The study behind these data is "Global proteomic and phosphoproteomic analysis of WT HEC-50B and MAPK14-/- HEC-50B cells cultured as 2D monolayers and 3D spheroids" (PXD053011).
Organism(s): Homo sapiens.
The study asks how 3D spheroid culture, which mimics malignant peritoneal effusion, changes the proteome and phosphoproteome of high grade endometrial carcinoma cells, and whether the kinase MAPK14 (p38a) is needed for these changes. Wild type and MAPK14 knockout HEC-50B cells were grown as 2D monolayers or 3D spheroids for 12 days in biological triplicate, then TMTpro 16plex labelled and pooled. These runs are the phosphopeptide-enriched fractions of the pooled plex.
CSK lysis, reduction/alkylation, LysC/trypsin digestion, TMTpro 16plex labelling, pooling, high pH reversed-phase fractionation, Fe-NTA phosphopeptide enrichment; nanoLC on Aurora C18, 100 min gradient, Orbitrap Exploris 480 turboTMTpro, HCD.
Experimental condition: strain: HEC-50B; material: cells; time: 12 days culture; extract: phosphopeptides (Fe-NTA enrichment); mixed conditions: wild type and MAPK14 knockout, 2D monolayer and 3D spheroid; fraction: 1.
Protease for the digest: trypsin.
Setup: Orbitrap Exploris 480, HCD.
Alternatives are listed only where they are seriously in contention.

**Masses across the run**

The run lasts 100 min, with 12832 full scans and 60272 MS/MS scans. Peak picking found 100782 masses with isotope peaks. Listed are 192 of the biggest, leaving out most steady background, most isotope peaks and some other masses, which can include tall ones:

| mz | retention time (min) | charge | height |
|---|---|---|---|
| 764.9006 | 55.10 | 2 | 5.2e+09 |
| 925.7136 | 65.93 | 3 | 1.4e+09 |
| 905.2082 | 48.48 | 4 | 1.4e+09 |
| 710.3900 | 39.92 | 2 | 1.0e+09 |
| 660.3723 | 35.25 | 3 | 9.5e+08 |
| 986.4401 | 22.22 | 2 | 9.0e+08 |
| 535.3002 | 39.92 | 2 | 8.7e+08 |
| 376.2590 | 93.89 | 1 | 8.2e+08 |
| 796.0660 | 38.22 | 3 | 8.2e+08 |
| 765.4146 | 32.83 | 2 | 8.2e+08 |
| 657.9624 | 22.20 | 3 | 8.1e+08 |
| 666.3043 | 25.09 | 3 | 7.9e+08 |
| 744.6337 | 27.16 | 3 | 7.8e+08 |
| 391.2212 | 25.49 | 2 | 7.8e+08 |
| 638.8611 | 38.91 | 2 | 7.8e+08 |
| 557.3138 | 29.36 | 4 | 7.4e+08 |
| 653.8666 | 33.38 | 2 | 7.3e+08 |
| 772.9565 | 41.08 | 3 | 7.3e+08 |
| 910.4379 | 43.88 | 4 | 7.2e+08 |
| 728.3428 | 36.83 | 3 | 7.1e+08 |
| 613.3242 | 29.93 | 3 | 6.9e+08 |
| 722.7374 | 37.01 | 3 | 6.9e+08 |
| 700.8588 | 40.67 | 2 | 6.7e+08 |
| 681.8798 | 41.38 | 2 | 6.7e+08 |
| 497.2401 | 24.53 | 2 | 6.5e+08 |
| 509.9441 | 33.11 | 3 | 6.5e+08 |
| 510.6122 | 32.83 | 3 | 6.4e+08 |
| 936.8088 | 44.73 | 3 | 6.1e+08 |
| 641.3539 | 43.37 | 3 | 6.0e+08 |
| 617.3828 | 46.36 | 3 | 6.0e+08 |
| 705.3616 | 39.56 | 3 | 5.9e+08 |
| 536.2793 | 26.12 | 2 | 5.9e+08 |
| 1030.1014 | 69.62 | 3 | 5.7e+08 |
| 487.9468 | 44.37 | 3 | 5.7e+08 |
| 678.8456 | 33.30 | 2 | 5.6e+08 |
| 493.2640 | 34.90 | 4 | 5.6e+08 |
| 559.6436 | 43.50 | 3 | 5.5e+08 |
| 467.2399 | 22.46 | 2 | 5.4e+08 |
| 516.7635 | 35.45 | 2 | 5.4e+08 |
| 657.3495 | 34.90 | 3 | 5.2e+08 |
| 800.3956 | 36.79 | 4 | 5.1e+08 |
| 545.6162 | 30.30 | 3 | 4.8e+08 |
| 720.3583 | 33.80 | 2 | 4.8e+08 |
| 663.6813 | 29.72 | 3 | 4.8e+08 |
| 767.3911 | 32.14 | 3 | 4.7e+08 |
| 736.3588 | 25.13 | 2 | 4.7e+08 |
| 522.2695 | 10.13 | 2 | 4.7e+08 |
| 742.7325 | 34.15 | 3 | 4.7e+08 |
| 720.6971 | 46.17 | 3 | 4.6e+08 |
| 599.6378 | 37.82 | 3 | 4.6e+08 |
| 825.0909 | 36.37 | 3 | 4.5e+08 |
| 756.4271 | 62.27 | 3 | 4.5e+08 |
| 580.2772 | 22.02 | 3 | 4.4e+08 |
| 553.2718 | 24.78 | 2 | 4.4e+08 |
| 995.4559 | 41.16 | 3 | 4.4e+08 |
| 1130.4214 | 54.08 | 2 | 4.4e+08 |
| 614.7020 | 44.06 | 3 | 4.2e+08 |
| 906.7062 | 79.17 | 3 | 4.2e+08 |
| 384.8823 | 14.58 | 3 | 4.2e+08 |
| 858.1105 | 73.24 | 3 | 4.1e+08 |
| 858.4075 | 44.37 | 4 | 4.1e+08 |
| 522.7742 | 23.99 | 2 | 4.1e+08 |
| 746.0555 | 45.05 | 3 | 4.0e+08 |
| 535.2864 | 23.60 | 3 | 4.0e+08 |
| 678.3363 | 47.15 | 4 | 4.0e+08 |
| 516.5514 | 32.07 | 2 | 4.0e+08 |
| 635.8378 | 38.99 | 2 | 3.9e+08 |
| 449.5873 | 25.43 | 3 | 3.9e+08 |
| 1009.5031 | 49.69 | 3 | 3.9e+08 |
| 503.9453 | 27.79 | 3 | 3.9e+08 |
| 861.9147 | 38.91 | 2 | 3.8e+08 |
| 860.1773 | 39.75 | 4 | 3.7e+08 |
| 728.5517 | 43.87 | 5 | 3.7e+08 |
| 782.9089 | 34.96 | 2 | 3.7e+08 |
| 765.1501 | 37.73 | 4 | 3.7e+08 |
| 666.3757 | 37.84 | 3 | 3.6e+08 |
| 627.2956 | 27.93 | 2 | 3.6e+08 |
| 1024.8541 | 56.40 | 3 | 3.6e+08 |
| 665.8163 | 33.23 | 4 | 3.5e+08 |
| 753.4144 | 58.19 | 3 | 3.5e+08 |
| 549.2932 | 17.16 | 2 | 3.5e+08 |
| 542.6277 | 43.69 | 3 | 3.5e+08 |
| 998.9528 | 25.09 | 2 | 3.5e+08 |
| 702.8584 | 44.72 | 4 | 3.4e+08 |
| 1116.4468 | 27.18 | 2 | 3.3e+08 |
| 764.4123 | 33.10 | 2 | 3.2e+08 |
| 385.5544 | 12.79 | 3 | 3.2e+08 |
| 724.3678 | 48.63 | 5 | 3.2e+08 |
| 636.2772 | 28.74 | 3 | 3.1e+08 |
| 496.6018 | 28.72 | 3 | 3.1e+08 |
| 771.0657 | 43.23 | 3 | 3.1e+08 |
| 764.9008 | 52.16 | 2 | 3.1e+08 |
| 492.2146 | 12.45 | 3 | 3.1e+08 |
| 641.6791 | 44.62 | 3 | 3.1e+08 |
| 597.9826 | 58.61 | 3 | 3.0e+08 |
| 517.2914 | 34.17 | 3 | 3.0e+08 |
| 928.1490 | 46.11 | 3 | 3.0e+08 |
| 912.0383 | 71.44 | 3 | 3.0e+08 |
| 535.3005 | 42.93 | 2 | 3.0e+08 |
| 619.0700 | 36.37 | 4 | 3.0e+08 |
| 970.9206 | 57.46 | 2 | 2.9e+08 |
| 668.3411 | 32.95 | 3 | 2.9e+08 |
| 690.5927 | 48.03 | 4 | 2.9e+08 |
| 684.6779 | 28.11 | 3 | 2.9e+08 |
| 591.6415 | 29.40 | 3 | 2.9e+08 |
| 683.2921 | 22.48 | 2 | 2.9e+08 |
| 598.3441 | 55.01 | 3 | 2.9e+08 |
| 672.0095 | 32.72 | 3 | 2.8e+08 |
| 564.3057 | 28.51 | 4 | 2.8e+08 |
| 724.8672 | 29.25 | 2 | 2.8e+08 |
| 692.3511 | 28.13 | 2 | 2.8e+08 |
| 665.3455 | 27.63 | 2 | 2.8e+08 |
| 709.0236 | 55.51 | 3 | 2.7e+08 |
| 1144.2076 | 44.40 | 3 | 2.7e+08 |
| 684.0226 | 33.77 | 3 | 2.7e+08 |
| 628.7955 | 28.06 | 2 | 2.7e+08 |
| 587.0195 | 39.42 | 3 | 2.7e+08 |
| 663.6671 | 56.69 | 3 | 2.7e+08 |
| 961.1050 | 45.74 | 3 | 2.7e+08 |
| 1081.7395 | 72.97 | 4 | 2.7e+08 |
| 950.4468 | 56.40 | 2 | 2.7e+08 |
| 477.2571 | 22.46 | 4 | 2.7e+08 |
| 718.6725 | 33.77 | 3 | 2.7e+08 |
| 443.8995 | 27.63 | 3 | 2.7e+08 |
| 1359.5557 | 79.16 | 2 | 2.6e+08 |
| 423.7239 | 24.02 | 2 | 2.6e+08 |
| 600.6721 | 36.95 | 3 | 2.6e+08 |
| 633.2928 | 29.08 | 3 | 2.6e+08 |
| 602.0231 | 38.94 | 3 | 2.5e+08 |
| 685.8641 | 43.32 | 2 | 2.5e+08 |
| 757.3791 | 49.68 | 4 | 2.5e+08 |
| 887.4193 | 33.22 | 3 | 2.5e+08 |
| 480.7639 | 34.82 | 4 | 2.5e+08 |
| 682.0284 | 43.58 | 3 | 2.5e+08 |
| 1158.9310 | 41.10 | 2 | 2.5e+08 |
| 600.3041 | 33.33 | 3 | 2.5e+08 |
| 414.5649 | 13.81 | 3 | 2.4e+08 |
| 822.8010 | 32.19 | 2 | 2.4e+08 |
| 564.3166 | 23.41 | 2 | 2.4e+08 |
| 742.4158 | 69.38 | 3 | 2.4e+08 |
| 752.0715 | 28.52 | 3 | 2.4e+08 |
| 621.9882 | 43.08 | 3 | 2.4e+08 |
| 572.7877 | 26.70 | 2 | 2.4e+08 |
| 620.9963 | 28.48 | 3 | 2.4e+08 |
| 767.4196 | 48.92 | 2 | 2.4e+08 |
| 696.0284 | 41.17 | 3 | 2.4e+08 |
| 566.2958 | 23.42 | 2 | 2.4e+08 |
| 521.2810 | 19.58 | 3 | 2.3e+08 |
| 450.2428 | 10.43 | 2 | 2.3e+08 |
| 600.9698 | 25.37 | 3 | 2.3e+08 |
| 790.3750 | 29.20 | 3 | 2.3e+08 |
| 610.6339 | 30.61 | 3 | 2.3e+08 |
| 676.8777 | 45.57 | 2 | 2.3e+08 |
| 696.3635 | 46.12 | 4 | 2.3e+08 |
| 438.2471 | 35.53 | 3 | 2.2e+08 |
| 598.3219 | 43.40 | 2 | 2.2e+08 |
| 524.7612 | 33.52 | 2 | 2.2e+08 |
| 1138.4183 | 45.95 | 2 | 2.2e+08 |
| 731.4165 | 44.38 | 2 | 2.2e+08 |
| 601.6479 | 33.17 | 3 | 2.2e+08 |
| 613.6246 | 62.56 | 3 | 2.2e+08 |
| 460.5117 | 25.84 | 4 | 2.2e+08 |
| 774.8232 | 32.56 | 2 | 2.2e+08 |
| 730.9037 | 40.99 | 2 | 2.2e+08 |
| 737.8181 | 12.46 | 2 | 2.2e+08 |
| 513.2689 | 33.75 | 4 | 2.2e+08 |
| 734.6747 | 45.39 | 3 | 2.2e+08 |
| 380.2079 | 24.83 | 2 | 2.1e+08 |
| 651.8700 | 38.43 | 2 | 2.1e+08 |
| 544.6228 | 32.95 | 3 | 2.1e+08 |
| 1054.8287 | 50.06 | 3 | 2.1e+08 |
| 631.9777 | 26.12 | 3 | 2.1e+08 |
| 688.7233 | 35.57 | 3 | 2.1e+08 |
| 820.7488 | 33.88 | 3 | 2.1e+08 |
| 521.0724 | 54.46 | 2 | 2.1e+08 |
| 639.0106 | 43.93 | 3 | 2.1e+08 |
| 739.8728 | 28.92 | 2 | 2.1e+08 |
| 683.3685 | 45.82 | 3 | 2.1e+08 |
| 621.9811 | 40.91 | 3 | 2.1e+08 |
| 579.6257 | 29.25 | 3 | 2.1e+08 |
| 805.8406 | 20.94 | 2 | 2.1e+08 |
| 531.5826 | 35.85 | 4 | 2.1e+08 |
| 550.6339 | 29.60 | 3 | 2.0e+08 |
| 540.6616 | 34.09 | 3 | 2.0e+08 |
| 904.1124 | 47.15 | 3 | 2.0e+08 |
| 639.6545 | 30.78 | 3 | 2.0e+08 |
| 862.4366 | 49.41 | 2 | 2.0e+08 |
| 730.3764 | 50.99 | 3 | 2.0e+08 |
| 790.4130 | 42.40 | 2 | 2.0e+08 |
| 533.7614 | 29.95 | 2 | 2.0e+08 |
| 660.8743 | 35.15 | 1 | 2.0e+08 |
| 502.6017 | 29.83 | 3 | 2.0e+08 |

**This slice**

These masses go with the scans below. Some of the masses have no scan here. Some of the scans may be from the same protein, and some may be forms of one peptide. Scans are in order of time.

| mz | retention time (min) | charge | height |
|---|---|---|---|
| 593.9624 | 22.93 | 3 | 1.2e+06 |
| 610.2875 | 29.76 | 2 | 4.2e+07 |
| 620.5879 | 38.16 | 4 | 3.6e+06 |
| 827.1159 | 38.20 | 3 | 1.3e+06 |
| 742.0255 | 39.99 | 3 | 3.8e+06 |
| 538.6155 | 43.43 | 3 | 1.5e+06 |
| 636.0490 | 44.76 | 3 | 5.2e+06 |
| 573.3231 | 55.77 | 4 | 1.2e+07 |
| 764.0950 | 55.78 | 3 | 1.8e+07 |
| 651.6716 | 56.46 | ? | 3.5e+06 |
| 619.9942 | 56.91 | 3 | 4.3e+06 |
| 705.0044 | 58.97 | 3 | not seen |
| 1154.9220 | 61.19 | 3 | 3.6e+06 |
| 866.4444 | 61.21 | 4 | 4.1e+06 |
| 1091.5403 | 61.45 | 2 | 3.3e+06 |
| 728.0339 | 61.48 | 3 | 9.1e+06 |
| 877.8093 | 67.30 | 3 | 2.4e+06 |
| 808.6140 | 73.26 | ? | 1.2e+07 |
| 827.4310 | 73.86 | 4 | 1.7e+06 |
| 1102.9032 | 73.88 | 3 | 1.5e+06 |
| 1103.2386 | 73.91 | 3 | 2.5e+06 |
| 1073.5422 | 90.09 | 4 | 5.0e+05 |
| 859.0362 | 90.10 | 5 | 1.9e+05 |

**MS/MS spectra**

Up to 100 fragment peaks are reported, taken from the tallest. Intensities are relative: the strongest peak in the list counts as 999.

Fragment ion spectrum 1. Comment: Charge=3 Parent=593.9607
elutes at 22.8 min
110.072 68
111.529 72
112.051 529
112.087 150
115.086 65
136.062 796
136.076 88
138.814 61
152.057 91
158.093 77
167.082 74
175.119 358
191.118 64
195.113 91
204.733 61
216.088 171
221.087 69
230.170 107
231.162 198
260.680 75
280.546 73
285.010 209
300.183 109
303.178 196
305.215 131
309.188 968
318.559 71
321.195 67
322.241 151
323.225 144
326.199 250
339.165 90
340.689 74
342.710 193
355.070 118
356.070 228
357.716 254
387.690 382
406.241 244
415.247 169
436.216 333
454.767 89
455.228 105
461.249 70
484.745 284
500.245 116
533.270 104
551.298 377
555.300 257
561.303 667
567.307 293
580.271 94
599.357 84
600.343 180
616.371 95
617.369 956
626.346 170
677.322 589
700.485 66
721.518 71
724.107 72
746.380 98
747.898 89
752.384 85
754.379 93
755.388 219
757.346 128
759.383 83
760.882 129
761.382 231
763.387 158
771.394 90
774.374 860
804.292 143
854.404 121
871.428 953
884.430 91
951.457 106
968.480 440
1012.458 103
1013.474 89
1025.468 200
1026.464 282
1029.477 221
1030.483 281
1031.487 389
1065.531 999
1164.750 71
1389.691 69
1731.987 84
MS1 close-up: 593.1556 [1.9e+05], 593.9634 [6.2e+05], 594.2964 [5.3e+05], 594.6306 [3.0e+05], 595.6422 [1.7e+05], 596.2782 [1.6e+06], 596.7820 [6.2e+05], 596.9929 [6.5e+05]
Assignment: (tmtpro)-RSS(ph)PPPPPSGSSSR
ID confidence: 0.90
Other possibilities: (tmtpro)-RS(ph)SPPPPPSGSSSR (0.10)
The peaks do not settle the modification site.
Protein: Zinc finger protein 318 (ZNF318, Q5VUA4)
Fragment assignments (top candidate): 112.087 is imm(R-NH3); 158.093 is y1-NH3; 175.119 is y1; 195.113 is PP internal; 231.162 is b1²⁺; 305.215 is cleaved tag; 309.188 is b3-H3PO4²⁺; 339.165 is y7²⁺; 357.716 is b4-H3PO4²⁺; 387.690 is y8²⁺; 406.241 is b5-H3PO4²⁺; 436.216 is y4; 454.767 is b6-H3PO4²⁺; 455.228 is b5²⁺; 484.745 is y10²⁺; 533.270 is y11²⁺; 561.303 is precursor-H3PO4³⁺; 580.271 is y6; 617.369 is b3-H3PO4; 677.322 is y7; 757.346 is y8-NH3; 774.374 is y8; 854.404 is y9-NH3; 871.428 is y9; 951.457 is y10-NH3; 968.480 is y10; 1065.531 is y11

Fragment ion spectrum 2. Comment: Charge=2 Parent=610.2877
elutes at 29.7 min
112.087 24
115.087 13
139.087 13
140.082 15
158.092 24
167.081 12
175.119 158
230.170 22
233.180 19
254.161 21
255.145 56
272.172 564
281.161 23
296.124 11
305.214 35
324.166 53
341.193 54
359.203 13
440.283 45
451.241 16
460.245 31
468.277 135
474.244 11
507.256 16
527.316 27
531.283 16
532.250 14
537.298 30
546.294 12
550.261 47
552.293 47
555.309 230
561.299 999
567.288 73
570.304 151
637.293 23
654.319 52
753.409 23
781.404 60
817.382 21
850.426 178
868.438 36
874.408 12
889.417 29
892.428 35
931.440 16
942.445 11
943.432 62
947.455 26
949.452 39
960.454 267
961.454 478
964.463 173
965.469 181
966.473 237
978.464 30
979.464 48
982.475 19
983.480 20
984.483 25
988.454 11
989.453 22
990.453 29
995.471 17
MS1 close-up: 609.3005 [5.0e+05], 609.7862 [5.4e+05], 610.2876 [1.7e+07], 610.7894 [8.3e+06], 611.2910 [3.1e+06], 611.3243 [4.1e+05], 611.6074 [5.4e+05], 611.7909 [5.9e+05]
Assignment: (tmtpro)-YSPES(ph)PR
ID confidence: 0.99
Protein: Coiled-coil domain-containing protein 86 (CCDC86, Q9H6F5)
Fragment assignments: 112.087 is imm(R-NH3); 158.092 is y1-NH3; 175.119 is y1; 254.161 is y2-H2O; 255.145 is y2-NH3; 272.172 is y2; 305.214 is cleaved tag; 341.193 is y3-H3PO4; 440.283 is a1; 468.277 is b1; 527.316 is a2; 537.298 is b2-H2O; 555.309 is b2; 561.299 is precursor-H3PO4²⁺; 567.288 is y5-H3PO4; 654.319 is y6-H3PO4; 753.409 is a4; 781.404 is b4; 850.426 is b5-H3PO4

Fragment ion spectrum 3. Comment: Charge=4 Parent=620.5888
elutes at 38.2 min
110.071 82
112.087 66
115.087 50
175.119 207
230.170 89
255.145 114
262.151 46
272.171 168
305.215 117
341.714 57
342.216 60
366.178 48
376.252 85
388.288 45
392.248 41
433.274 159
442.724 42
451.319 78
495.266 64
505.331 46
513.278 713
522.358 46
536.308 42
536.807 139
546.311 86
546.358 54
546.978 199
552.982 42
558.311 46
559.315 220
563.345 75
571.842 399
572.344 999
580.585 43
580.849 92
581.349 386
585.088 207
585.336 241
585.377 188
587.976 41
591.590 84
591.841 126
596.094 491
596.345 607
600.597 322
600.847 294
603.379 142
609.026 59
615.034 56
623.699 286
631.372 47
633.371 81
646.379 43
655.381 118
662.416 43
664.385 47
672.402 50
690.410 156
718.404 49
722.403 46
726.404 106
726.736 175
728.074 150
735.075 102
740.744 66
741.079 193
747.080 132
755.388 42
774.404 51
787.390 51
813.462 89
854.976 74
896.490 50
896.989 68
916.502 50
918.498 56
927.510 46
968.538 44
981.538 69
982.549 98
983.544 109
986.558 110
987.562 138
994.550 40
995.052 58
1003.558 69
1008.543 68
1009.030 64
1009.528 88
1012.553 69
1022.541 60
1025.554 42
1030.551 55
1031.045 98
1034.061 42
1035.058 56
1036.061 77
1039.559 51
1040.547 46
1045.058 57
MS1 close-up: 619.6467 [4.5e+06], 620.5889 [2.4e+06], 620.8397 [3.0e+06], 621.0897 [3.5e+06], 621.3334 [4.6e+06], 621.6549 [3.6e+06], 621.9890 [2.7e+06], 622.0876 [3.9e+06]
Assignment: (tmtpro)-AGLGSPERPPK(tmtpro)TS(ph)PGSPR
ID confidence: 0.90
Other possibilities: (tmtpro)-AGLGSPERPPK(tmtpro)T(ph)SPGSPR (0.05)
The peaks do not settle the modification site.
Protein: Coiled-coil domain-containing protein 86 (CCDC86, Q9H6F5)
Fragment assignments (top candidate): 112.087 is imm(R-NH3); 175.119 is y1; 255.145 is y2-NH3; 272.171 is y2; 305.215 is cleaved tag; 376.252 is b1; 433.274 is b2; 495.266 is y5-H2O; 513.278 is y5; 536.807 is b8²⁺; 546.358 is b3; 585.336 is b9²⁺; 596.094 is precursor-H3PO4⁴⁺; 596.345 is precursor-H3PO4⁴⁺+i; 603.379 is b4; 655.381 is y10-H3PO4²⁺; 662.416 is a5; 672.402 is b5-H2O; 690.410 is b5; 916.502 is b7; 918.498 is y15-H3PO4²⁺; 1003.558 is y17-H3PO4²⁺

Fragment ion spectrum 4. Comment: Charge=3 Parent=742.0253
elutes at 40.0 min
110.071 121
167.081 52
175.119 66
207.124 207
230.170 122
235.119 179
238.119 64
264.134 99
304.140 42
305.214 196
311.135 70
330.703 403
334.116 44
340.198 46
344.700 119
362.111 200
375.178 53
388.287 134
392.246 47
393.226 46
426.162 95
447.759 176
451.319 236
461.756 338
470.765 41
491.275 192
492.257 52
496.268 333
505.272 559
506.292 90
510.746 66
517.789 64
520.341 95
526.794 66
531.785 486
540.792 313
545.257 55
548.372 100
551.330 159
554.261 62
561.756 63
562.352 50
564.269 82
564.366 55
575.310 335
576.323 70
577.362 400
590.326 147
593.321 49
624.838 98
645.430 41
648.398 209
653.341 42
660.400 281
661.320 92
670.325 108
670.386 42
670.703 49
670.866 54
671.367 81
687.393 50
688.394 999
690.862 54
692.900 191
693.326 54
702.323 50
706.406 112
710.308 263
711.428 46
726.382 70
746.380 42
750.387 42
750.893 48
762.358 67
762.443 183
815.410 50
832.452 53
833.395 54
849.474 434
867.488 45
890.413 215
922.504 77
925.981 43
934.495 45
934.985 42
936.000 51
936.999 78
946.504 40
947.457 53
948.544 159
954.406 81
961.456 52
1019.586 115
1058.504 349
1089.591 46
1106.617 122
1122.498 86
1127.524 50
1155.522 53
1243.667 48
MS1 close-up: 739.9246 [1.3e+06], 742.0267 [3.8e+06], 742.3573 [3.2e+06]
Assignment: (tmtpro)-SNS(ph)LPHSAVSNAGS(ph)K(tmtpro)
ID confidence: 0.98
Protein: WD repeat-containing protein 20 (WDR20, Q8TBZ3)
Fragment assignments: 110.071 is imm(H); 207.124 is PH-CO internal; 235.119 is PH internal; 305.214 is cleaved tag; 392.246 is b1; 451.319 is y1; 461.756 is b6-H3PO4²⁺; 492.257 is PHSAV internal; 505.272 is b7-H3PO4²⁺; 506.292 is b2; 510.746 is b6²⁺; 520.341 is y2-H3PO4; 540.792 is b8-H3PO4²⁺; 545.257 is b7-H2O²⁺; 554.261 is b7²⁺; 575.310 is b3-H3PO4; 577.362 is y3-H3PO4; 590.326 is b9-H3PO4²⁺; 648.398 is y4-H3PO4; 670.866 is y11-H3PO4²⁺; 671.367 is y11-H3PO4²⁺+i; 688.394 is b4-H3PO4; 690.862 is b11-H3PO4²⁺; 726.382 is b12-H3PO4²⁺; 746.380 is y4; 762.443 is y5-H3PO4; 849.474 is y6-H3PO4; 922.504 is b6-H3PO4; 947.457 is y6; 948.544 is y7-H3PO4; 1019.586 is y8-H3PO4; 1106.617 is y9-H3PO4; 1243.667 is y10-H3PO4

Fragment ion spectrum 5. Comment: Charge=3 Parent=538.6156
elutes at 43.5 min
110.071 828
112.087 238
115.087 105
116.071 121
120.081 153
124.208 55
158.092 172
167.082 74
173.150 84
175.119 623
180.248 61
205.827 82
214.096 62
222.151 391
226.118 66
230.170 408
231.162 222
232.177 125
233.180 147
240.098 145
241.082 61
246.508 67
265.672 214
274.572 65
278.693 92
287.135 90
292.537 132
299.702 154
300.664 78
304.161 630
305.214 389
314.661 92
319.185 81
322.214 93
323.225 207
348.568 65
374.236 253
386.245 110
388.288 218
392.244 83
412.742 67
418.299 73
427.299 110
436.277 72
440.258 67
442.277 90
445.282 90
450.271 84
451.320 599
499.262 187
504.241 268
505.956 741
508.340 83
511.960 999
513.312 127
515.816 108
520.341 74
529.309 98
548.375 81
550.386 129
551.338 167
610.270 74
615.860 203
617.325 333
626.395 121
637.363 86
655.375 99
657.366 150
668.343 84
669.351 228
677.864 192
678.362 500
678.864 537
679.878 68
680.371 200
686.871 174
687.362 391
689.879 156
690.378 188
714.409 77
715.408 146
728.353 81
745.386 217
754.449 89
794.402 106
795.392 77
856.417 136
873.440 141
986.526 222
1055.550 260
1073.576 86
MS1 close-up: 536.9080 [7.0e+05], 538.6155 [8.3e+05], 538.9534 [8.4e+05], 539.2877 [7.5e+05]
Assignment: (tmtpro)-RS(ph)LQQLAEER
ID confidence: 0.99
Protein: Spectrin alpha chain, non-erythrocytic 1 (SPTAN1, Q13813)
Fragment assignments: 112.087 is imm(R-NH3); 158.092 is y1-NH3; 175.119 is y1; 231.162 is b1²⁺; 265.672 is b2-H3PO4²⁺; 287.135 is y2-NH3; 304.161 is y2; 305.214 is cleaved tag; 314.661 is b2²⁺; 322.214 is b3-H3PO4²⁺; 386.245 is b4-H3PO4²⁺; 450.271 is b5-H3PO4²⁺; 499.262 is b5²⁺; 504.241 is y4; 505.956 is precursor-H3PO4³⁺; 617.325 is y5; 728.353 is y6-NH3; 745.386 is y6; 856.417 is y7-NH3; 873.440 is y7; 986.526 is y8; 1055.550 is y9-H3PO4

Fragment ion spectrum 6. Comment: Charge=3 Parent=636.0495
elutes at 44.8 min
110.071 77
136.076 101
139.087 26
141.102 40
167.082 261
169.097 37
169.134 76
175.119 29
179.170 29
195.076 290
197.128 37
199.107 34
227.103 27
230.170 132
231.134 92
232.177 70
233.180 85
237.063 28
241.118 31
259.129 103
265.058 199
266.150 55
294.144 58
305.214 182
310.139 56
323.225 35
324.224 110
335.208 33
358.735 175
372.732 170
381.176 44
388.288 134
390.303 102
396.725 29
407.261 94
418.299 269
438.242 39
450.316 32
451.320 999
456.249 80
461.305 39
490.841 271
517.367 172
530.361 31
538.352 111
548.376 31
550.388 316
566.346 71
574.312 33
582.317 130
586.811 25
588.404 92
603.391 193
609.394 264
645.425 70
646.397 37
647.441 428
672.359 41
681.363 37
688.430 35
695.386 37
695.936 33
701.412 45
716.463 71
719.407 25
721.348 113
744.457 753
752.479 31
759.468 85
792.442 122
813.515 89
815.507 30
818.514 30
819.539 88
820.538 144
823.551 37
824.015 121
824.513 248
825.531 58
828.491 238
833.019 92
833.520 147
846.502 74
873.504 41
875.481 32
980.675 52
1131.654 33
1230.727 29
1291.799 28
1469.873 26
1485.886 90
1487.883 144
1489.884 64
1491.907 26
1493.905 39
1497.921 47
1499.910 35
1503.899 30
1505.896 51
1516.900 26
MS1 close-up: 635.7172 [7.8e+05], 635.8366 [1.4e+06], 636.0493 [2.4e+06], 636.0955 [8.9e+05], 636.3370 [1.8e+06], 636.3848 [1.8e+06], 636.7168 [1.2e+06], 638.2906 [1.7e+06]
Assignment: (tmtpro)-LVAGNS(ph)PK(tmtpro)K(tmtpro)
ID confidence: 0.99
Protein: Ribosomal RNA processing protein 36 homolog (RRP36, Q96EU6)
Fragment assignments: 305.214 is cleaved tag; 390.303 is a1; 418.299 is b1; 451.320 is y1; 490.841 is y3²⁺; 517.367 is b2; 588.404 is b3; 603.391 is precursor-H3PO4³⁺; 645.425 is b4; 646.397 is y7-H3PO4²⁺; 695.386 is y7²⁺; 695.936 is y8-H3PO4²⁺; 719.407 is b8-H2O²⁺; 759.468 is b5; 828.491 is b6-H3PO4; 980.675 is y3; 1291.799 is y7-H3PO4

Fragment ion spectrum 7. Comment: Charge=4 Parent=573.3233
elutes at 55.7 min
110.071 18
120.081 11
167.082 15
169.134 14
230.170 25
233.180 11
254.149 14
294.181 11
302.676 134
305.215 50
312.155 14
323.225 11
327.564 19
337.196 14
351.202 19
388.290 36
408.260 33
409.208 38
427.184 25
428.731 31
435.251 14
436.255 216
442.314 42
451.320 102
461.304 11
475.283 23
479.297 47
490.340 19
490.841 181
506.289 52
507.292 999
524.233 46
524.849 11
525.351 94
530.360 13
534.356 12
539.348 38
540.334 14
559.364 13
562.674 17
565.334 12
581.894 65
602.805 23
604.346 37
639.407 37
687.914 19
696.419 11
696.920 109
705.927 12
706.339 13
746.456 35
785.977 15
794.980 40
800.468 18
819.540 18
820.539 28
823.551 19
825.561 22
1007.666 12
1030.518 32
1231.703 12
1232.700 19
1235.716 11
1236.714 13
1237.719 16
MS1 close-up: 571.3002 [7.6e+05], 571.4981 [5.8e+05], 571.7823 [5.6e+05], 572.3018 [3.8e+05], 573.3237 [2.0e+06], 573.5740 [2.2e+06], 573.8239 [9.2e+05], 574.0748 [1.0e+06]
Assignment: (tmtpro)-MAPPVDDLS(ph)PK(tmtpro)K(tmtpro)
ID confidence: 0.99
Protein: PHD finger protein 3 (PHF3, Q92576)
Fragment assignments: 294.181 is PPV internal; 305.215 is cleaved tag; 312.155 is PVD internal; 327.564 is y3³⁺; 408.260 is a1; 409.208 is PPVD internal; 427.184 is PVDD internal; 436.255 is b1; 442.314 is y2²⁺; 451.320 is y1; 479.297 is a2; 490.841 is y3²⁺; 507.292 is b2; 524.233 is PPVDD internal; 525.351 is y4-H3PO4²⁺; 530.360 is PK(tmtpro) internal; 565.334 is y4-H2O²⁺; 581.894 is y5-H3PO4²⁺; 604.346 is b3; 639.407 is y6-H3PO4²⁺; 696.920 is y7-H3PO4²⁺; 746.456 is y8-H3PO4²⁺; 794.980 is y9-H3PO4²⁺; 800.468 is b5; 1030.518 is b7

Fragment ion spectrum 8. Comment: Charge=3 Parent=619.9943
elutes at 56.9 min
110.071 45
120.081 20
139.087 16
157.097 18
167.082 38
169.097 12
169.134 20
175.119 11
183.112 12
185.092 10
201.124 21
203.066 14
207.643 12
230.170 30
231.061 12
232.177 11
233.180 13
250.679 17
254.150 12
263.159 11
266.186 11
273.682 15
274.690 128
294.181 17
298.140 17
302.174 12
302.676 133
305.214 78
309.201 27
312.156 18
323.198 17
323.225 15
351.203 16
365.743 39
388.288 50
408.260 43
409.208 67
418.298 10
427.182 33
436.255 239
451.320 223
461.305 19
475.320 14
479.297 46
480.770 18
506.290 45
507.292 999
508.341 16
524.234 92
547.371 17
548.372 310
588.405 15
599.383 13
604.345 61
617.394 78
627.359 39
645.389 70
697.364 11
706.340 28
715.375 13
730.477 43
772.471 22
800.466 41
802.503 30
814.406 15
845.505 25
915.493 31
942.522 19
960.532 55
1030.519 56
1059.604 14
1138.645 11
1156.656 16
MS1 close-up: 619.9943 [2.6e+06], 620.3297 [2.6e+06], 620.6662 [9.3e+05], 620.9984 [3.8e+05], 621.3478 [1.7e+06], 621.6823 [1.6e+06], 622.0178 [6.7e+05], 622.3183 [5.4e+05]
Against scan 7, this peptide measures about 432.30 Da lighter. The peaks in common include that scan's b1, b2, b3, b5, b7 and y1. Moved by the same mass, divided by the ion's charge: scan 7's y3²⁺ to 274.690 (y2²⁺ here).
Assignment: (tmtpro)-MAPPVDDLS(ph)PK(tmtpro)
ID confidence: 0.99
Protein: PHD finger protein 3 (PHF3, Q92576)
Fragment assignments: 169.097 is AP internal; 203.066 is DD-CO internal; 231.061 is DD internal; 274.690 is y2²⁺; 294.181 is PPV internal; 305.214 is cleaved tag; 309.201 is y3-H3PO4²⁺; 312.156 is PVD internal; 365.743 is y4-H3PO4²⁺; 408.260 is a1; 409.208 is PPVD internal; 427.182 is PVDD internal; 436.255 is b1; 451.320 is y1; 479.297 is a2; 480.770 is y6-H3PO4²⁺; 507.292 is b2; 524.234 is PPVDD internal; 548.372 is y2; 604.345 is b3; 617.394 is y3-H3PO4; 627.359 is y9-H3PO4²⁺; 697.364 is y3-H2O; 715.375 is y3; 730.477 is y4-H3PO4; 772.471 is a5; 800.466 is b5; 845.505 is y5-H3PO4; 915.493 is b6; 960.532 is y6-H3PO4; 1030.519 is b7; 1059.604 is y7-H3PO4; 1156.656 is y8-H3PO4

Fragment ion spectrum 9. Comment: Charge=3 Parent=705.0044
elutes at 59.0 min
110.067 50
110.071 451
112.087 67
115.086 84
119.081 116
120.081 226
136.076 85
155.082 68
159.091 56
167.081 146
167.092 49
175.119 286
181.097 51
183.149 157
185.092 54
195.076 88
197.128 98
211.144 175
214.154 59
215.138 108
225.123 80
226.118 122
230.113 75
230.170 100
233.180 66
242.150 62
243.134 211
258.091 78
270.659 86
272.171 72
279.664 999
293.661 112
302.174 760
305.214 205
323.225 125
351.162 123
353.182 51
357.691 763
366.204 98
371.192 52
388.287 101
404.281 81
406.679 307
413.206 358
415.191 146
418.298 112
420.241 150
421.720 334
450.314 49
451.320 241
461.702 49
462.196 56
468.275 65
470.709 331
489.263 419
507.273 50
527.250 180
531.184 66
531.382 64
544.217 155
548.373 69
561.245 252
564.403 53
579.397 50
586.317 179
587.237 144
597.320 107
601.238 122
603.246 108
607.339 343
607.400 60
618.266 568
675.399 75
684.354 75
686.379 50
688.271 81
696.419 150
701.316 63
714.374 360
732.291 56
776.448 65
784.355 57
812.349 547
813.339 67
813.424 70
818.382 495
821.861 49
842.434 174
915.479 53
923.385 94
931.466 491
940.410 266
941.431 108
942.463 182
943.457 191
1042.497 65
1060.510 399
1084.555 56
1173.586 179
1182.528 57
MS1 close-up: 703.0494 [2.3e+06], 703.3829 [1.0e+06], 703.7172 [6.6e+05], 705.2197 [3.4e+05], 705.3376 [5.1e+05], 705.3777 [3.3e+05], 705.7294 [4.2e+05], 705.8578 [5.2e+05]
Assignment: (tmtpro)-DS(ph)PQQLELLSGPC(cam)ER
ID confidence: 0.99
Protein: Interferon alpha/beta receptor 2 (IFNAR2, P48551)
Fragment assignments: 112.087 is imm(R-NH3); 175.119 is y1; 305.214 is cleaved tag; 353.182 is QLE-H2O internal; 371.192 is QLE internal; 420.241 is b1; 489.263 is b2-H3PO4; 544.217 is y4-NH3; 561.245 is y4; 586.317 is b3-H3PO4; 587.237 is b2; 601.238 is y5-NH3; 618.266 is y5; 688.271 is y6-NH3; 714.374 is b4-H3PO4; 784.355 is a4; 812.349 is b4; 818.382 is y7; 842.434 is b5-H3PO4; 923.385 is b5-NH3; 931.466 is y8; 940.410 is b5; 1042.497 is y9-H2O; 1060.510 is y9; 1084.555 is b7-H3PO4; 1173.586 is y10; 1182.528 is b7

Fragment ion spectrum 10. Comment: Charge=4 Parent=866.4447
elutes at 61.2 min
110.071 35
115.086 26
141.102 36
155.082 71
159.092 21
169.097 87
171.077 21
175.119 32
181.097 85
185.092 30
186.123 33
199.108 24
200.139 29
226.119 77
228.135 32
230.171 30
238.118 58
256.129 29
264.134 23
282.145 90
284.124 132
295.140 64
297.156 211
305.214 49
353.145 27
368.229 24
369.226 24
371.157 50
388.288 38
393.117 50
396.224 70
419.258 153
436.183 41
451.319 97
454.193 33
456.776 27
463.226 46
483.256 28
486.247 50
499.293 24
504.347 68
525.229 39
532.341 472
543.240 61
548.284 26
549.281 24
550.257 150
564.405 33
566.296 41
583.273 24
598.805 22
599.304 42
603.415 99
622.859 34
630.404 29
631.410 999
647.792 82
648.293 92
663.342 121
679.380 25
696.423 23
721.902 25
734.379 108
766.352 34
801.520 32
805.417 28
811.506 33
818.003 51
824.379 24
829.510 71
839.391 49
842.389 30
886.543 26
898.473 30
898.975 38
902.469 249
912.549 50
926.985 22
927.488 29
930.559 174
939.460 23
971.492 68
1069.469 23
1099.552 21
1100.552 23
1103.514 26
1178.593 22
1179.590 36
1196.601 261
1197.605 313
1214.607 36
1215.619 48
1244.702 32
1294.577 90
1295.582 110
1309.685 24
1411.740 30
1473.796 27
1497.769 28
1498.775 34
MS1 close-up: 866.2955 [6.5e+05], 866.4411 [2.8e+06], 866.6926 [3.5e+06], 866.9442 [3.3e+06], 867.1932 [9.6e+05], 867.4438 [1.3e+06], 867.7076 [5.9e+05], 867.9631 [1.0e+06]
Assignment: (tmtpro)-NLVPTTPGESTAPAQVSTLPQS(ph)PAALSSSNR
ID confidence: 0.99
Protein: Isoform 3 of Zinc finger CCCH-type antiviral protein 1 (ZC3HAV1, Q7Z2W4-3)
Fragment assignments: 141.102 is AP-CO internal; 155.082 is PG internal; 169.097 is AP internal; 175.119 is y1; 181.097 is PT-H2O internal; 199.108 is PT internal; 200.139 is QV-CO internal; 226.119 is PQ internal; 228.135 is QV internal; 238.118 is TPG-H2O internal; 256.129 is TPG internal; 284.124 is PGE internal; 297.156 is PAQ internal; 305.214 is cleaved tag; 371.157 is PGES internal; 393.117 is PQS(ph) internal; 396.224 is PAQV internal; 419.258 is b1; 463.226 is y4; 483.256 is PAQVS internal; 486.247 is y10-H3PO4²⁺; 504.347 is a2; 532.341 is b2; 543.240 is PGESTA internal; 550.257 is y5; 583.273 is PTTPGE internal; 598.805 is y12-H3PO4²⁺; 603.415 is a3; 631.410 is b3; 647.792 is y12²⁺; 648.293 is y12²⁺+i; 663.342 is y6; 734.379 is y7; 801.520 is a5; 805.417 is y8; 811.506 is b5-H2O; 829.510 is b5; 839.391 is y16-NH3²⁺; 898.473 is y18-H3PO4²⁺; 898.975 is y18-H3PO4²⁺+i; 902.469 is y9; 912.549 is b6-H2O; 930.559 is b6; 971.492 is y10-H3PO4; 1069.469 is y10; 1099.552 is y11-H3PO4; 1100.552 is y11-H3PO4+i; 1196.601 is y12-H3PO4; 1197.605 is y12-H3PO4+i; 1294.577 is y12; 1295.582 is y12+i; 1309.685 is y13-H3PO4; 1497.769 is y15-H3PO4; 1498.775 is y15-H3PO4+i

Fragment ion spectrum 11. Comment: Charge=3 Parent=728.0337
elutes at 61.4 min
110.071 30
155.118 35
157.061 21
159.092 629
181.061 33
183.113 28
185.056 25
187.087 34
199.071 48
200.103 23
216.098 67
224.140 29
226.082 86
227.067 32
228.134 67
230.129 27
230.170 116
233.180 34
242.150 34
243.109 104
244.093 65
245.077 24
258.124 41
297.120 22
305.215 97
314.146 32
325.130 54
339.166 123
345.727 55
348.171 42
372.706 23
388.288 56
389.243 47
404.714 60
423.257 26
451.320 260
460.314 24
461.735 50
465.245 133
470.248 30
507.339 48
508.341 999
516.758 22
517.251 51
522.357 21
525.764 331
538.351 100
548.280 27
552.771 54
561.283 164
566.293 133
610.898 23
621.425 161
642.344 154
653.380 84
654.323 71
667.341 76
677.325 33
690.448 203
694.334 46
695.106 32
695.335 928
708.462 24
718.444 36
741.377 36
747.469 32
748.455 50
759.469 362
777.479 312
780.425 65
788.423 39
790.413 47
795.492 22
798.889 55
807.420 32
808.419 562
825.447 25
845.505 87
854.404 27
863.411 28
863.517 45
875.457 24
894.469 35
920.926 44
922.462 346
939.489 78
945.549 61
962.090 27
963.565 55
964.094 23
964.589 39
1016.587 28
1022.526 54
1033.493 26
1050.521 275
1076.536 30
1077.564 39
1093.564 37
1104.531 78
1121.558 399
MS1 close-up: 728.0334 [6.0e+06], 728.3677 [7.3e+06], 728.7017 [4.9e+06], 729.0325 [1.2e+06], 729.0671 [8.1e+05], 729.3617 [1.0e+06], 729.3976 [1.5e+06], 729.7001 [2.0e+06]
Assignment: (tmtpro)-C(cam)TELNQAWSS(ph)LGK(tmtpro)
ID confidence: 0.95
Protein: Spectrin alpha chain, non-erythrocytic 1 (SPTAN1, Q13813)
Fragment assignments: 159.092 is imm(W); 200.103 is QA internal; 228.134 is LN internal; 230.129 is AW-CO internal; 243.109 is NQ internal; 258.124 is AW internal; 305.215 is cleaved tag; 314.146 is NQA internal; 345.727 is y4-H3PO4²⁺; 389.243 is y5-H3PO4²⁺; 451.320 is y1; 465.245 is b1; 508.341 is y2; 548.280 is b2-H2O; 566.293 is b2; 621.425 is y3; 667.341 is a3; 677.325 is b3-H2O; 690.448 is y4-H3PO4; 695.335 is b3; 777.479 is y5-H3PO4; 780.425 is a4; 788.423 is y4; 790.413 is b4-H2O; 808.419 is b4; 875.457 is y5; 894.469 is a5; 922.462 is b5; 963.565 is y6-H3PO4; 1022.526 is a6; 1033.493 is b6-NH3; 1050.521 is b6; 1093.564 is a7; 1104.531 is b7-NH3; 1121.558 is b7

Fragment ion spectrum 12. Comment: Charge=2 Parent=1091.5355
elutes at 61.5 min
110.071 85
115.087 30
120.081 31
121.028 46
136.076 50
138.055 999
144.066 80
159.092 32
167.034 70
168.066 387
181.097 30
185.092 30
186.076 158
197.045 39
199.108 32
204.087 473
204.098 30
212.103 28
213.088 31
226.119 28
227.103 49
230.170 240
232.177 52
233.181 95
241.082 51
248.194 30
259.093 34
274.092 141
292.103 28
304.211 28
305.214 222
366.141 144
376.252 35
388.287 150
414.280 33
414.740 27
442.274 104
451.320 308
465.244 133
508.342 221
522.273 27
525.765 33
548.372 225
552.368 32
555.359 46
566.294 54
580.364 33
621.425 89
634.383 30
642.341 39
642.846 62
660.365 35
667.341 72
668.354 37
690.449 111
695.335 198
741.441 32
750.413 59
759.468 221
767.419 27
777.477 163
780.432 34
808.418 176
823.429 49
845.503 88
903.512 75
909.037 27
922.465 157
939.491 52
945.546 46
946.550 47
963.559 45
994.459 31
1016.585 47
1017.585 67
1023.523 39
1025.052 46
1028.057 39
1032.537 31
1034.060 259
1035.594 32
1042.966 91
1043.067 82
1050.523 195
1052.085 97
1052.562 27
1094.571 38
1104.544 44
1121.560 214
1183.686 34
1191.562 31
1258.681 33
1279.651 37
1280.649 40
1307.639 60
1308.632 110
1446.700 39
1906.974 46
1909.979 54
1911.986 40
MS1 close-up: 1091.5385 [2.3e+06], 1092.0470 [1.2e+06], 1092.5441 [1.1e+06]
The same neutral mass as scan 11, at another charge and at about the same time. The peaks in common include scan 11's b3, b4, b5, b6, b7, y1, y2 and y3.
Assignment: (tmtpro)-C(cam)TELNQAWSS(ph)LGK(tmtpro)
ID confidence: 0.80
Other possibilities: (tmtpro)-C(cam)TELNQAWS(ph)SLGK(tmtpro) (0.10)
The peaks do not settle the modification site.
Protein: Spectrin alpha chain, non-erythrocytic 1 (SPTAN1, Q13813)
Fragment assignments (top candidate): 159.092 is imm(W); 305.214 is cleaved tag; 451.320 is y1; 465.244 is b1; 508.342 is y2; 566.294 is b2; 621.425 is y3; 667.341 is a3; 690.449 is y4-H3PO4; 695.335 is b3; 777.477 is y5-H3PO4; 808.418 is b4; 922.465 is b5; 963.559 is y6-H3PO4; 1050.523 is b6; 1121.560 is b7; 1279.651 is a8; 1280.649 is a8+i; 1307.639 is b8

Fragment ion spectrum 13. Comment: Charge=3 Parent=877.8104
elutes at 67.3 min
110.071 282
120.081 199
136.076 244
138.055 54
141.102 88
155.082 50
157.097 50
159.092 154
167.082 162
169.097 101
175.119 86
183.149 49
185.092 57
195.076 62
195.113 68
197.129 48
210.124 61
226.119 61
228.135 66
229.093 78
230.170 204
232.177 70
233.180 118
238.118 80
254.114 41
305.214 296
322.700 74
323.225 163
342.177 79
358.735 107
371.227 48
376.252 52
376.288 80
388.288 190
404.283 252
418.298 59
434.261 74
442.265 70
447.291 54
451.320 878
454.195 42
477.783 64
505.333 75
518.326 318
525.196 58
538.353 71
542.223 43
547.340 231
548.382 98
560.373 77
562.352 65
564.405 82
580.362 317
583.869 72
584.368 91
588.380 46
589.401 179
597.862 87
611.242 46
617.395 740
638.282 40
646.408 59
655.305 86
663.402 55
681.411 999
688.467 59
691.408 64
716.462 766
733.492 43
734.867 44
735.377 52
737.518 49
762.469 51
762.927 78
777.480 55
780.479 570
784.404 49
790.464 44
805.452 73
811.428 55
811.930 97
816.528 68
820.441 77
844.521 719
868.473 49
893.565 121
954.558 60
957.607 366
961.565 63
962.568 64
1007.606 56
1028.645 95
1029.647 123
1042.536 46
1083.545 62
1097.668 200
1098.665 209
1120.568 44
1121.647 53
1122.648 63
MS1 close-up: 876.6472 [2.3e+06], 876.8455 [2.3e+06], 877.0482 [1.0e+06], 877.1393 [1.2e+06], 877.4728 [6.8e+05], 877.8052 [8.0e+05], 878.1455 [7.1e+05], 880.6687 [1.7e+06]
Assignment: (tmtpro)-VNVVQLAS(ph)PSENNLVTEK(tmtpro) as its M+2 isotope
ID confidence: 0.95
Protein: Dystonin (DST, Q03001)
Fragment assignments: 157.097 is PS-CO internal; 167.082 is PS-H2O internal; 185.092 is PS internal; 228.135 is VQ internal; 229.093 is NN internal; 305.214 is cleaved tag; 342.177 is NNL internal; 376.288 is a1; 404.283 is b1; 451.320 is y1; 518.326 is b2; 542.223 is PSENN internal; 562.352 is y2-H2O; 580.362 is y2; 589.401 is a3; 617.395 is b3; 655.305 is PSENNL internal; 663.402 is y3-H2O; 681.411 is y3; 688.467 is a4; 716.462 is b4; 762.469 is y4-H2O; 780.479 is y4; 816.528 is a5; 844.521 is b5; 893.565 is y5; 957.607 is b6; 1007.606 is y6; 1028.645 is b7; 1029.647 is b7+i; 1097.668 is b8-H3PO4; 1098.665 is b8-H3PO4+i; 1121.647 is y7; 1122.648 is y7+i

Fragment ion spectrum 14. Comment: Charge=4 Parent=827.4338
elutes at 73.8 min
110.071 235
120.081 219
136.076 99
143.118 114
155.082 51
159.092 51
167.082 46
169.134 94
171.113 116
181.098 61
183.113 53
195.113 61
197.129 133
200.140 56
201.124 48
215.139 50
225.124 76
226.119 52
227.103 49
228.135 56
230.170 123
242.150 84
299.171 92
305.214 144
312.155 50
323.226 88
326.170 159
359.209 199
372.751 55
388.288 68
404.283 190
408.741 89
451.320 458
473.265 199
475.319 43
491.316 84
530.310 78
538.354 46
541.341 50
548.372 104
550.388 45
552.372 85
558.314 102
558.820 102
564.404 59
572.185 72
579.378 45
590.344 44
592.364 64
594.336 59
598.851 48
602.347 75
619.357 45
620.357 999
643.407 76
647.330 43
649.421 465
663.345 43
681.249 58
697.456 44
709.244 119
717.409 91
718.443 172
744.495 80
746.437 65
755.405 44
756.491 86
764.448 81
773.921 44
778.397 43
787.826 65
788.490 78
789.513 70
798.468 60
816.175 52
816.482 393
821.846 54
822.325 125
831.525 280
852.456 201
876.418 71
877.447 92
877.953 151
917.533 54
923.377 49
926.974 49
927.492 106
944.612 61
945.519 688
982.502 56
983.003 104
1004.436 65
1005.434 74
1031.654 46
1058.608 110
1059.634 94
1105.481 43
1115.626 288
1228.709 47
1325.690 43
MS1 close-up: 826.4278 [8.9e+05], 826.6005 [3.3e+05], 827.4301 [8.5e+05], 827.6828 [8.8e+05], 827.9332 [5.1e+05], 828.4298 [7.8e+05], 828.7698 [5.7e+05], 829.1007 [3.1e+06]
Assignment: (tmtpro)-VSEPVEIGIQVTPDEDDHLLS(ph)PTK(tmtpro)
ID confidence: 0.99
Protein: B-cell lymphoma/leukemia 11B (BCL11B, Q9C0K0)
Fragment assignments: 110.071 is imm(H); 143.118 is IG-CO internal; 169.134 is PV-CO internal; 171.113 is IG internal; 183.113 is VT-H2O internal; 197.129 is PV internal; 200.140 is QV-CO internal; 201.124 is VT internal; 227.103 is EP internal; 228.135 is QV internal; 242.150 is IQ internal; 299.171 is GIQ internal; 305.214 is cleaved tag; 326.170 is EPV internal; 404.283 is b1; 451.320 is y1; 491.316 is b2; 541.341 is y7-H3PO4²⁺; 552.372 is y2; 572.185 is PDEDD internal; 592.364 is a3; 598.851 is y8-H3PO4²⁺; 602.347 is b3-H2O; 620.357 is b3; 649.421 is y3; 709.244 is PDEDDH internal; 717.409 is b4; 718.443 is y4-H3PO4; 778.397 is y11-H3PO4²⁺; 798.468 is b5-H2O; 816.482 is b5; 831.525 is y5-H3PO4; 877.447 is y13-H3PO4²⁺; 877.953 is y13-H3PO4²⁺+i; 944.612 is y6-H3PO4; 945.519 is b6; 1058.608 is b7; 1115.626 is b8; 1228.709 is b9

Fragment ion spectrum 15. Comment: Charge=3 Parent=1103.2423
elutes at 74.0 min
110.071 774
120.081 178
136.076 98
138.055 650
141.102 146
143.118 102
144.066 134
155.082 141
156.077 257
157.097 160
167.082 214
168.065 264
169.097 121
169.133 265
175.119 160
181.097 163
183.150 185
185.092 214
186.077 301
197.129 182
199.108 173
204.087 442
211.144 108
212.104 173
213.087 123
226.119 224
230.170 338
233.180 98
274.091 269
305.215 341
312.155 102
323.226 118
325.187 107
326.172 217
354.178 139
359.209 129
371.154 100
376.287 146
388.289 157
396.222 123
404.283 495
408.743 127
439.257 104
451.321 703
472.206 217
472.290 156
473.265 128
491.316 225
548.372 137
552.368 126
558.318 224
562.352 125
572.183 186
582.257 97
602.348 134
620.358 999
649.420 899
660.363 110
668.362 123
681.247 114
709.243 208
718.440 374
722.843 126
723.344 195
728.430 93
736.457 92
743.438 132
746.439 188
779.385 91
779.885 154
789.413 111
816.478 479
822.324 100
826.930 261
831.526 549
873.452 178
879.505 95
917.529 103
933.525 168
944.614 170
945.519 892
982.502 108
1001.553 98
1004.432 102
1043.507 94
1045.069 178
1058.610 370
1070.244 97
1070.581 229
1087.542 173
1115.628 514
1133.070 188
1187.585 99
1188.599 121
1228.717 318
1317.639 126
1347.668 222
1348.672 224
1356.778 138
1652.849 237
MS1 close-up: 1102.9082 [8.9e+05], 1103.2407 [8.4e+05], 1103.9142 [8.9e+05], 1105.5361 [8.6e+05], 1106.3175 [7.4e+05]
Assignment: (tmtpro)-VSEPVEIGIQVTPDEDDHLLS(ph)PTK(tmtpro) as its M+1 isotope
ID confidence: 0.99
Protein: B-cell lymphoma/leukemia 11B (BCL11B, Q9C0K0)
Fragment assignments: 110.071 is imm(H); 169.133 is PV-CO internal; 181.097 is TP-H2O internal; 185.092 is PD-CO internal; 197.129 is PV internal; 199.108 is TP internal; 213.087 is PD internal; 305.215 is cleaved tag; 326.172 is EPV internal; 376.287 is a1; 404.283 is b1; 439.257 is PVEI internal; 451.321 is y1; 491.316 is b2; 552.368 is y2; 572.183 is PDEDD internal; 602.348 is b3-H2O; 620.358 is b3; 649.420 is y3; 709.243 is PDEDDH internal; 718.440 is y4-H3PO4; 816.478 is b5; 826.930 is y12-H3PO4²⁺; 831.526 is y5-H3PO4; 917.529 is a6; 944.614 is y6-H3PO4; 945.519 is b6; 1058.610 is b7; 1070.244 is precursor-H3PO4³⁺; 1070.581 is precursor-H3PO4³⁺+i; 1087.542 is y16-H2O²⁺; 1115.628 is b8; 1133.070 is b18²⁺; 1228.717 is b9; 1356.778 is b10; 1652.849 is y12-H3PO4

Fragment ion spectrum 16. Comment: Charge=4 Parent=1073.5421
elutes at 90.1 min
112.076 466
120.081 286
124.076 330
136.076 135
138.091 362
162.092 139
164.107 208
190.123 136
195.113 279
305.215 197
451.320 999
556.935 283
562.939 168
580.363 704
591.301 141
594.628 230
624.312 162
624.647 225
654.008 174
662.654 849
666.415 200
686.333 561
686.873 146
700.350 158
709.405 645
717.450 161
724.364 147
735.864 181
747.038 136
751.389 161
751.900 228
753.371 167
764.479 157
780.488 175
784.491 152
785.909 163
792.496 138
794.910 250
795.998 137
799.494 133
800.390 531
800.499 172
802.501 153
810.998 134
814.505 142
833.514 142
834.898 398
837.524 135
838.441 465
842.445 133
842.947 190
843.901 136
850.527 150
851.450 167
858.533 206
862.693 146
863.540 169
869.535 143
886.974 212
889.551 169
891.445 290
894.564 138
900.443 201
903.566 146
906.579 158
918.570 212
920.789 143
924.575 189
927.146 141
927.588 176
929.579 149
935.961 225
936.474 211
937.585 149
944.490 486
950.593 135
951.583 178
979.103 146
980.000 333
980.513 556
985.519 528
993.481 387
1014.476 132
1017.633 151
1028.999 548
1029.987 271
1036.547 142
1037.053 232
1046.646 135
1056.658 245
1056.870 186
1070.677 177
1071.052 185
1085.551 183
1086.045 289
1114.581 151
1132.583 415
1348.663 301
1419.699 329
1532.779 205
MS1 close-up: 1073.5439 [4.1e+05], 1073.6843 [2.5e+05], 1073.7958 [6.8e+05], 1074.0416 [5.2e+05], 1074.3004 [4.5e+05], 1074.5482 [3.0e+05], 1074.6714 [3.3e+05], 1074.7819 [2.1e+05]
Assignment: (tmtpro)-K(tmtpro)HS(ph)DNEAESIADALSSTSNILASEFFEEEK(tmtpro)
ID confidence: 0.90
Protein: PHD finger protein 3 (PHF3, Q92576)
Fragment assignments: 120.081 is imm(F); 305.215 is cleaved tag; 451.320 is y1; 562.939 is b9³⁺; 580.363 is y2; 624.312 is b11³⁺; 624.647 is b11³⁺+i; 662.654 is b12³⁺; 686.333 is b13³⁺; 686.873 is b7-H3PO4²⁺; 700.350 is b6²⁺; 709.405 is y3; 735.864 is b7²⁺; 751.389 is b8-H3PO4²⁺; 794.910 is b9-H3PO4²⁺; 800.390 is b8²⁺; 834.898 is b9-H2O²⁺; 838.441 is y4; 843.901 is b9²⁺; 851.450 is b10-H3PO4²⁺; 886.974 is b11-H3PO4²⁺; 891.445 is b10-H2O²⁺; 900.443 is b10²⁺; 935.961 is b11²⁺; 944.490 is b12-H3PO4²⁺; 980.000 is b13-H3PO4²⁺; 985.519 is y5; 993.481 is b12²⁺; 1028.999 is b13²⁺; 1036.547 is b14-H3PO4²⁺; 1037.053 is b14-H3PO4²⁺+i; 1085.551 is b14²⁺; 1086.045 is b14²⁺+i; 1114.581 is y6-H2O; 1132.583 is y6; 1348.663 is y8; 1419.699 is y9; 1532.779 is y10

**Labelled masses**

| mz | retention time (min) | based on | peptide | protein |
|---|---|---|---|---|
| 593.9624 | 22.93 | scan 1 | (tmtpro)-RSS(ph)PPPPPSGSSSR (site uncertain) | ZNF318 |
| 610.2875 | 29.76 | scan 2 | (tmtpro)-YSPES(ph)PR | CCDC86 |
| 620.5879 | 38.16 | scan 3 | (tmtpro)-AGLGSPERPPK(tmtpro)TS(ph)PGSPR (site uncertain) | CCDC86 |
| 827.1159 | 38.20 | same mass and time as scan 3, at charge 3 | (tmtpro)-AGLGSPERPPK(tmtpro)TS(ph)PGSPR (site uncertain) | CCDC86 |
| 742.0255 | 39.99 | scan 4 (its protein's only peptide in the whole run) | (tmtpro)-SNS(ph)LPHSAVSNAGS(ph)K(tmtpro) | WDR20 (rests on one peptide) |
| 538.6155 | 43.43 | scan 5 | (tmtpro)-RS(ph)LQQLAEER | SPTAN1 |
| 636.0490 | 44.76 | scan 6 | (tmtpro)-LVAGNS(ph)PK(tmtpro)K(tmtpro) | RRP36 |
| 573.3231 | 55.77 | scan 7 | (tmtpro)-MAPPVDDLS(ph)PK(tmtpro)K(tmtpro) | PHF3 |
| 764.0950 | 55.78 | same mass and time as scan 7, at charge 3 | (tmtpro)-MAPPVDDLS(ph)PK(tmtpro)K(tmtpro) | PHF3 |
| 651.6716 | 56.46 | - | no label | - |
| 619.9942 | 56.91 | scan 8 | (tmtpro)-MAPPVDDLS(ph)PK(tmtpro) | PHF3 |
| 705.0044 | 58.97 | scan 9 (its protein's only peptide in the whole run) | (tmtpro)-DS(ph)PQQLELLSGPC(cam)ER | IFNAR2 (rests on one peptide) |
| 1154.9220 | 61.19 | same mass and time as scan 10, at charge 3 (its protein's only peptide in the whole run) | (tmtpro)-NLVPTTPGESTAPAQVSTLPQS(ph)PAALSSSNR | ZC3HAV1 (rests on one peptide) |
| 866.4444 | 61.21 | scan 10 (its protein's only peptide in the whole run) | (tmtpro)-NLVPTTPGESTAPAQVSTLPQS(ph)PAALSSSNR | ZC3HAV1 (rests on one peptide) |
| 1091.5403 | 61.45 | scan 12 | (tmtpro)-C(cam)TELNQAWSS(ph)LGK(tmtpro) (site uncertain) | SPTAN1 |
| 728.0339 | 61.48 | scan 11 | (tmtpro)-C(cam)TELNQAWSS(ph)LGK(tmtpro) | SPTAN1 |
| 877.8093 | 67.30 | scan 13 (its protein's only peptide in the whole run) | (tmtpro)-VNVVQLAS(ph)PSENNLVTEK(tmtpro) as its M+2 isotope | DST (rests on one peptide) |
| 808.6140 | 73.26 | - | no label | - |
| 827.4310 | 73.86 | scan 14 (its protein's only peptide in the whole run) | (tmtpro)-VSEPVEIGIQVTPDEDDHLLS(ph)PTK(tmtpro) | BCL11B (rests on one peptide) |
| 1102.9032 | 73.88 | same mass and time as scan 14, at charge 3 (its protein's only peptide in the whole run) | (tmtpro)-VSEPVEIGIQVTPDEDDHLLS(ph)PTK(tmtpro) | BCL11B (rests on one peptide) |
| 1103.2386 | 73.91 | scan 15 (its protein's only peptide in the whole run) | (tmtpro)-VSEPVEIGIQVTPDEDDHLLS(ph)PTK(tmtpro) as its M+1 isotope | BCL11B (rests on one peptide) |
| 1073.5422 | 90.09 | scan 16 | (tmtpro)-K(tmtpro)HS(ph)DNEAESIADALSSTSNILASEFFEEEK(tmtpro) | PHF3 |
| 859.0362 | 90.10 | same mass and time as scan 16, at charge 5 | (tmtpro)-K(tmtpro)HS(ph)DNEAESIADALSSTSNILASEFFEEEK(tmtpro) | PHF3 |

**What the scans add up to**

- Scans 2 and 3: 2 peptides of Coiled-coil domain-containing protein 86 (CCDC86, Q9H6F5). These scans cover residues 54-71 and 109-115 of its 360 residues.
- Scans 5, 11 and 12: 2 peptides of Spectrin alpha chain, non-erythrocytic 1 (SPTAN1, Q13813). These scans cover residues 1216-1225 and 1314-1326 of its 2472 residues.
- Scans 7, 8 and 16: 3 peptides of PHD finger protein 3 (PHF3, Q92576). These scans cover residues 1125-1136 and 1146-1175 of its 2039 residues.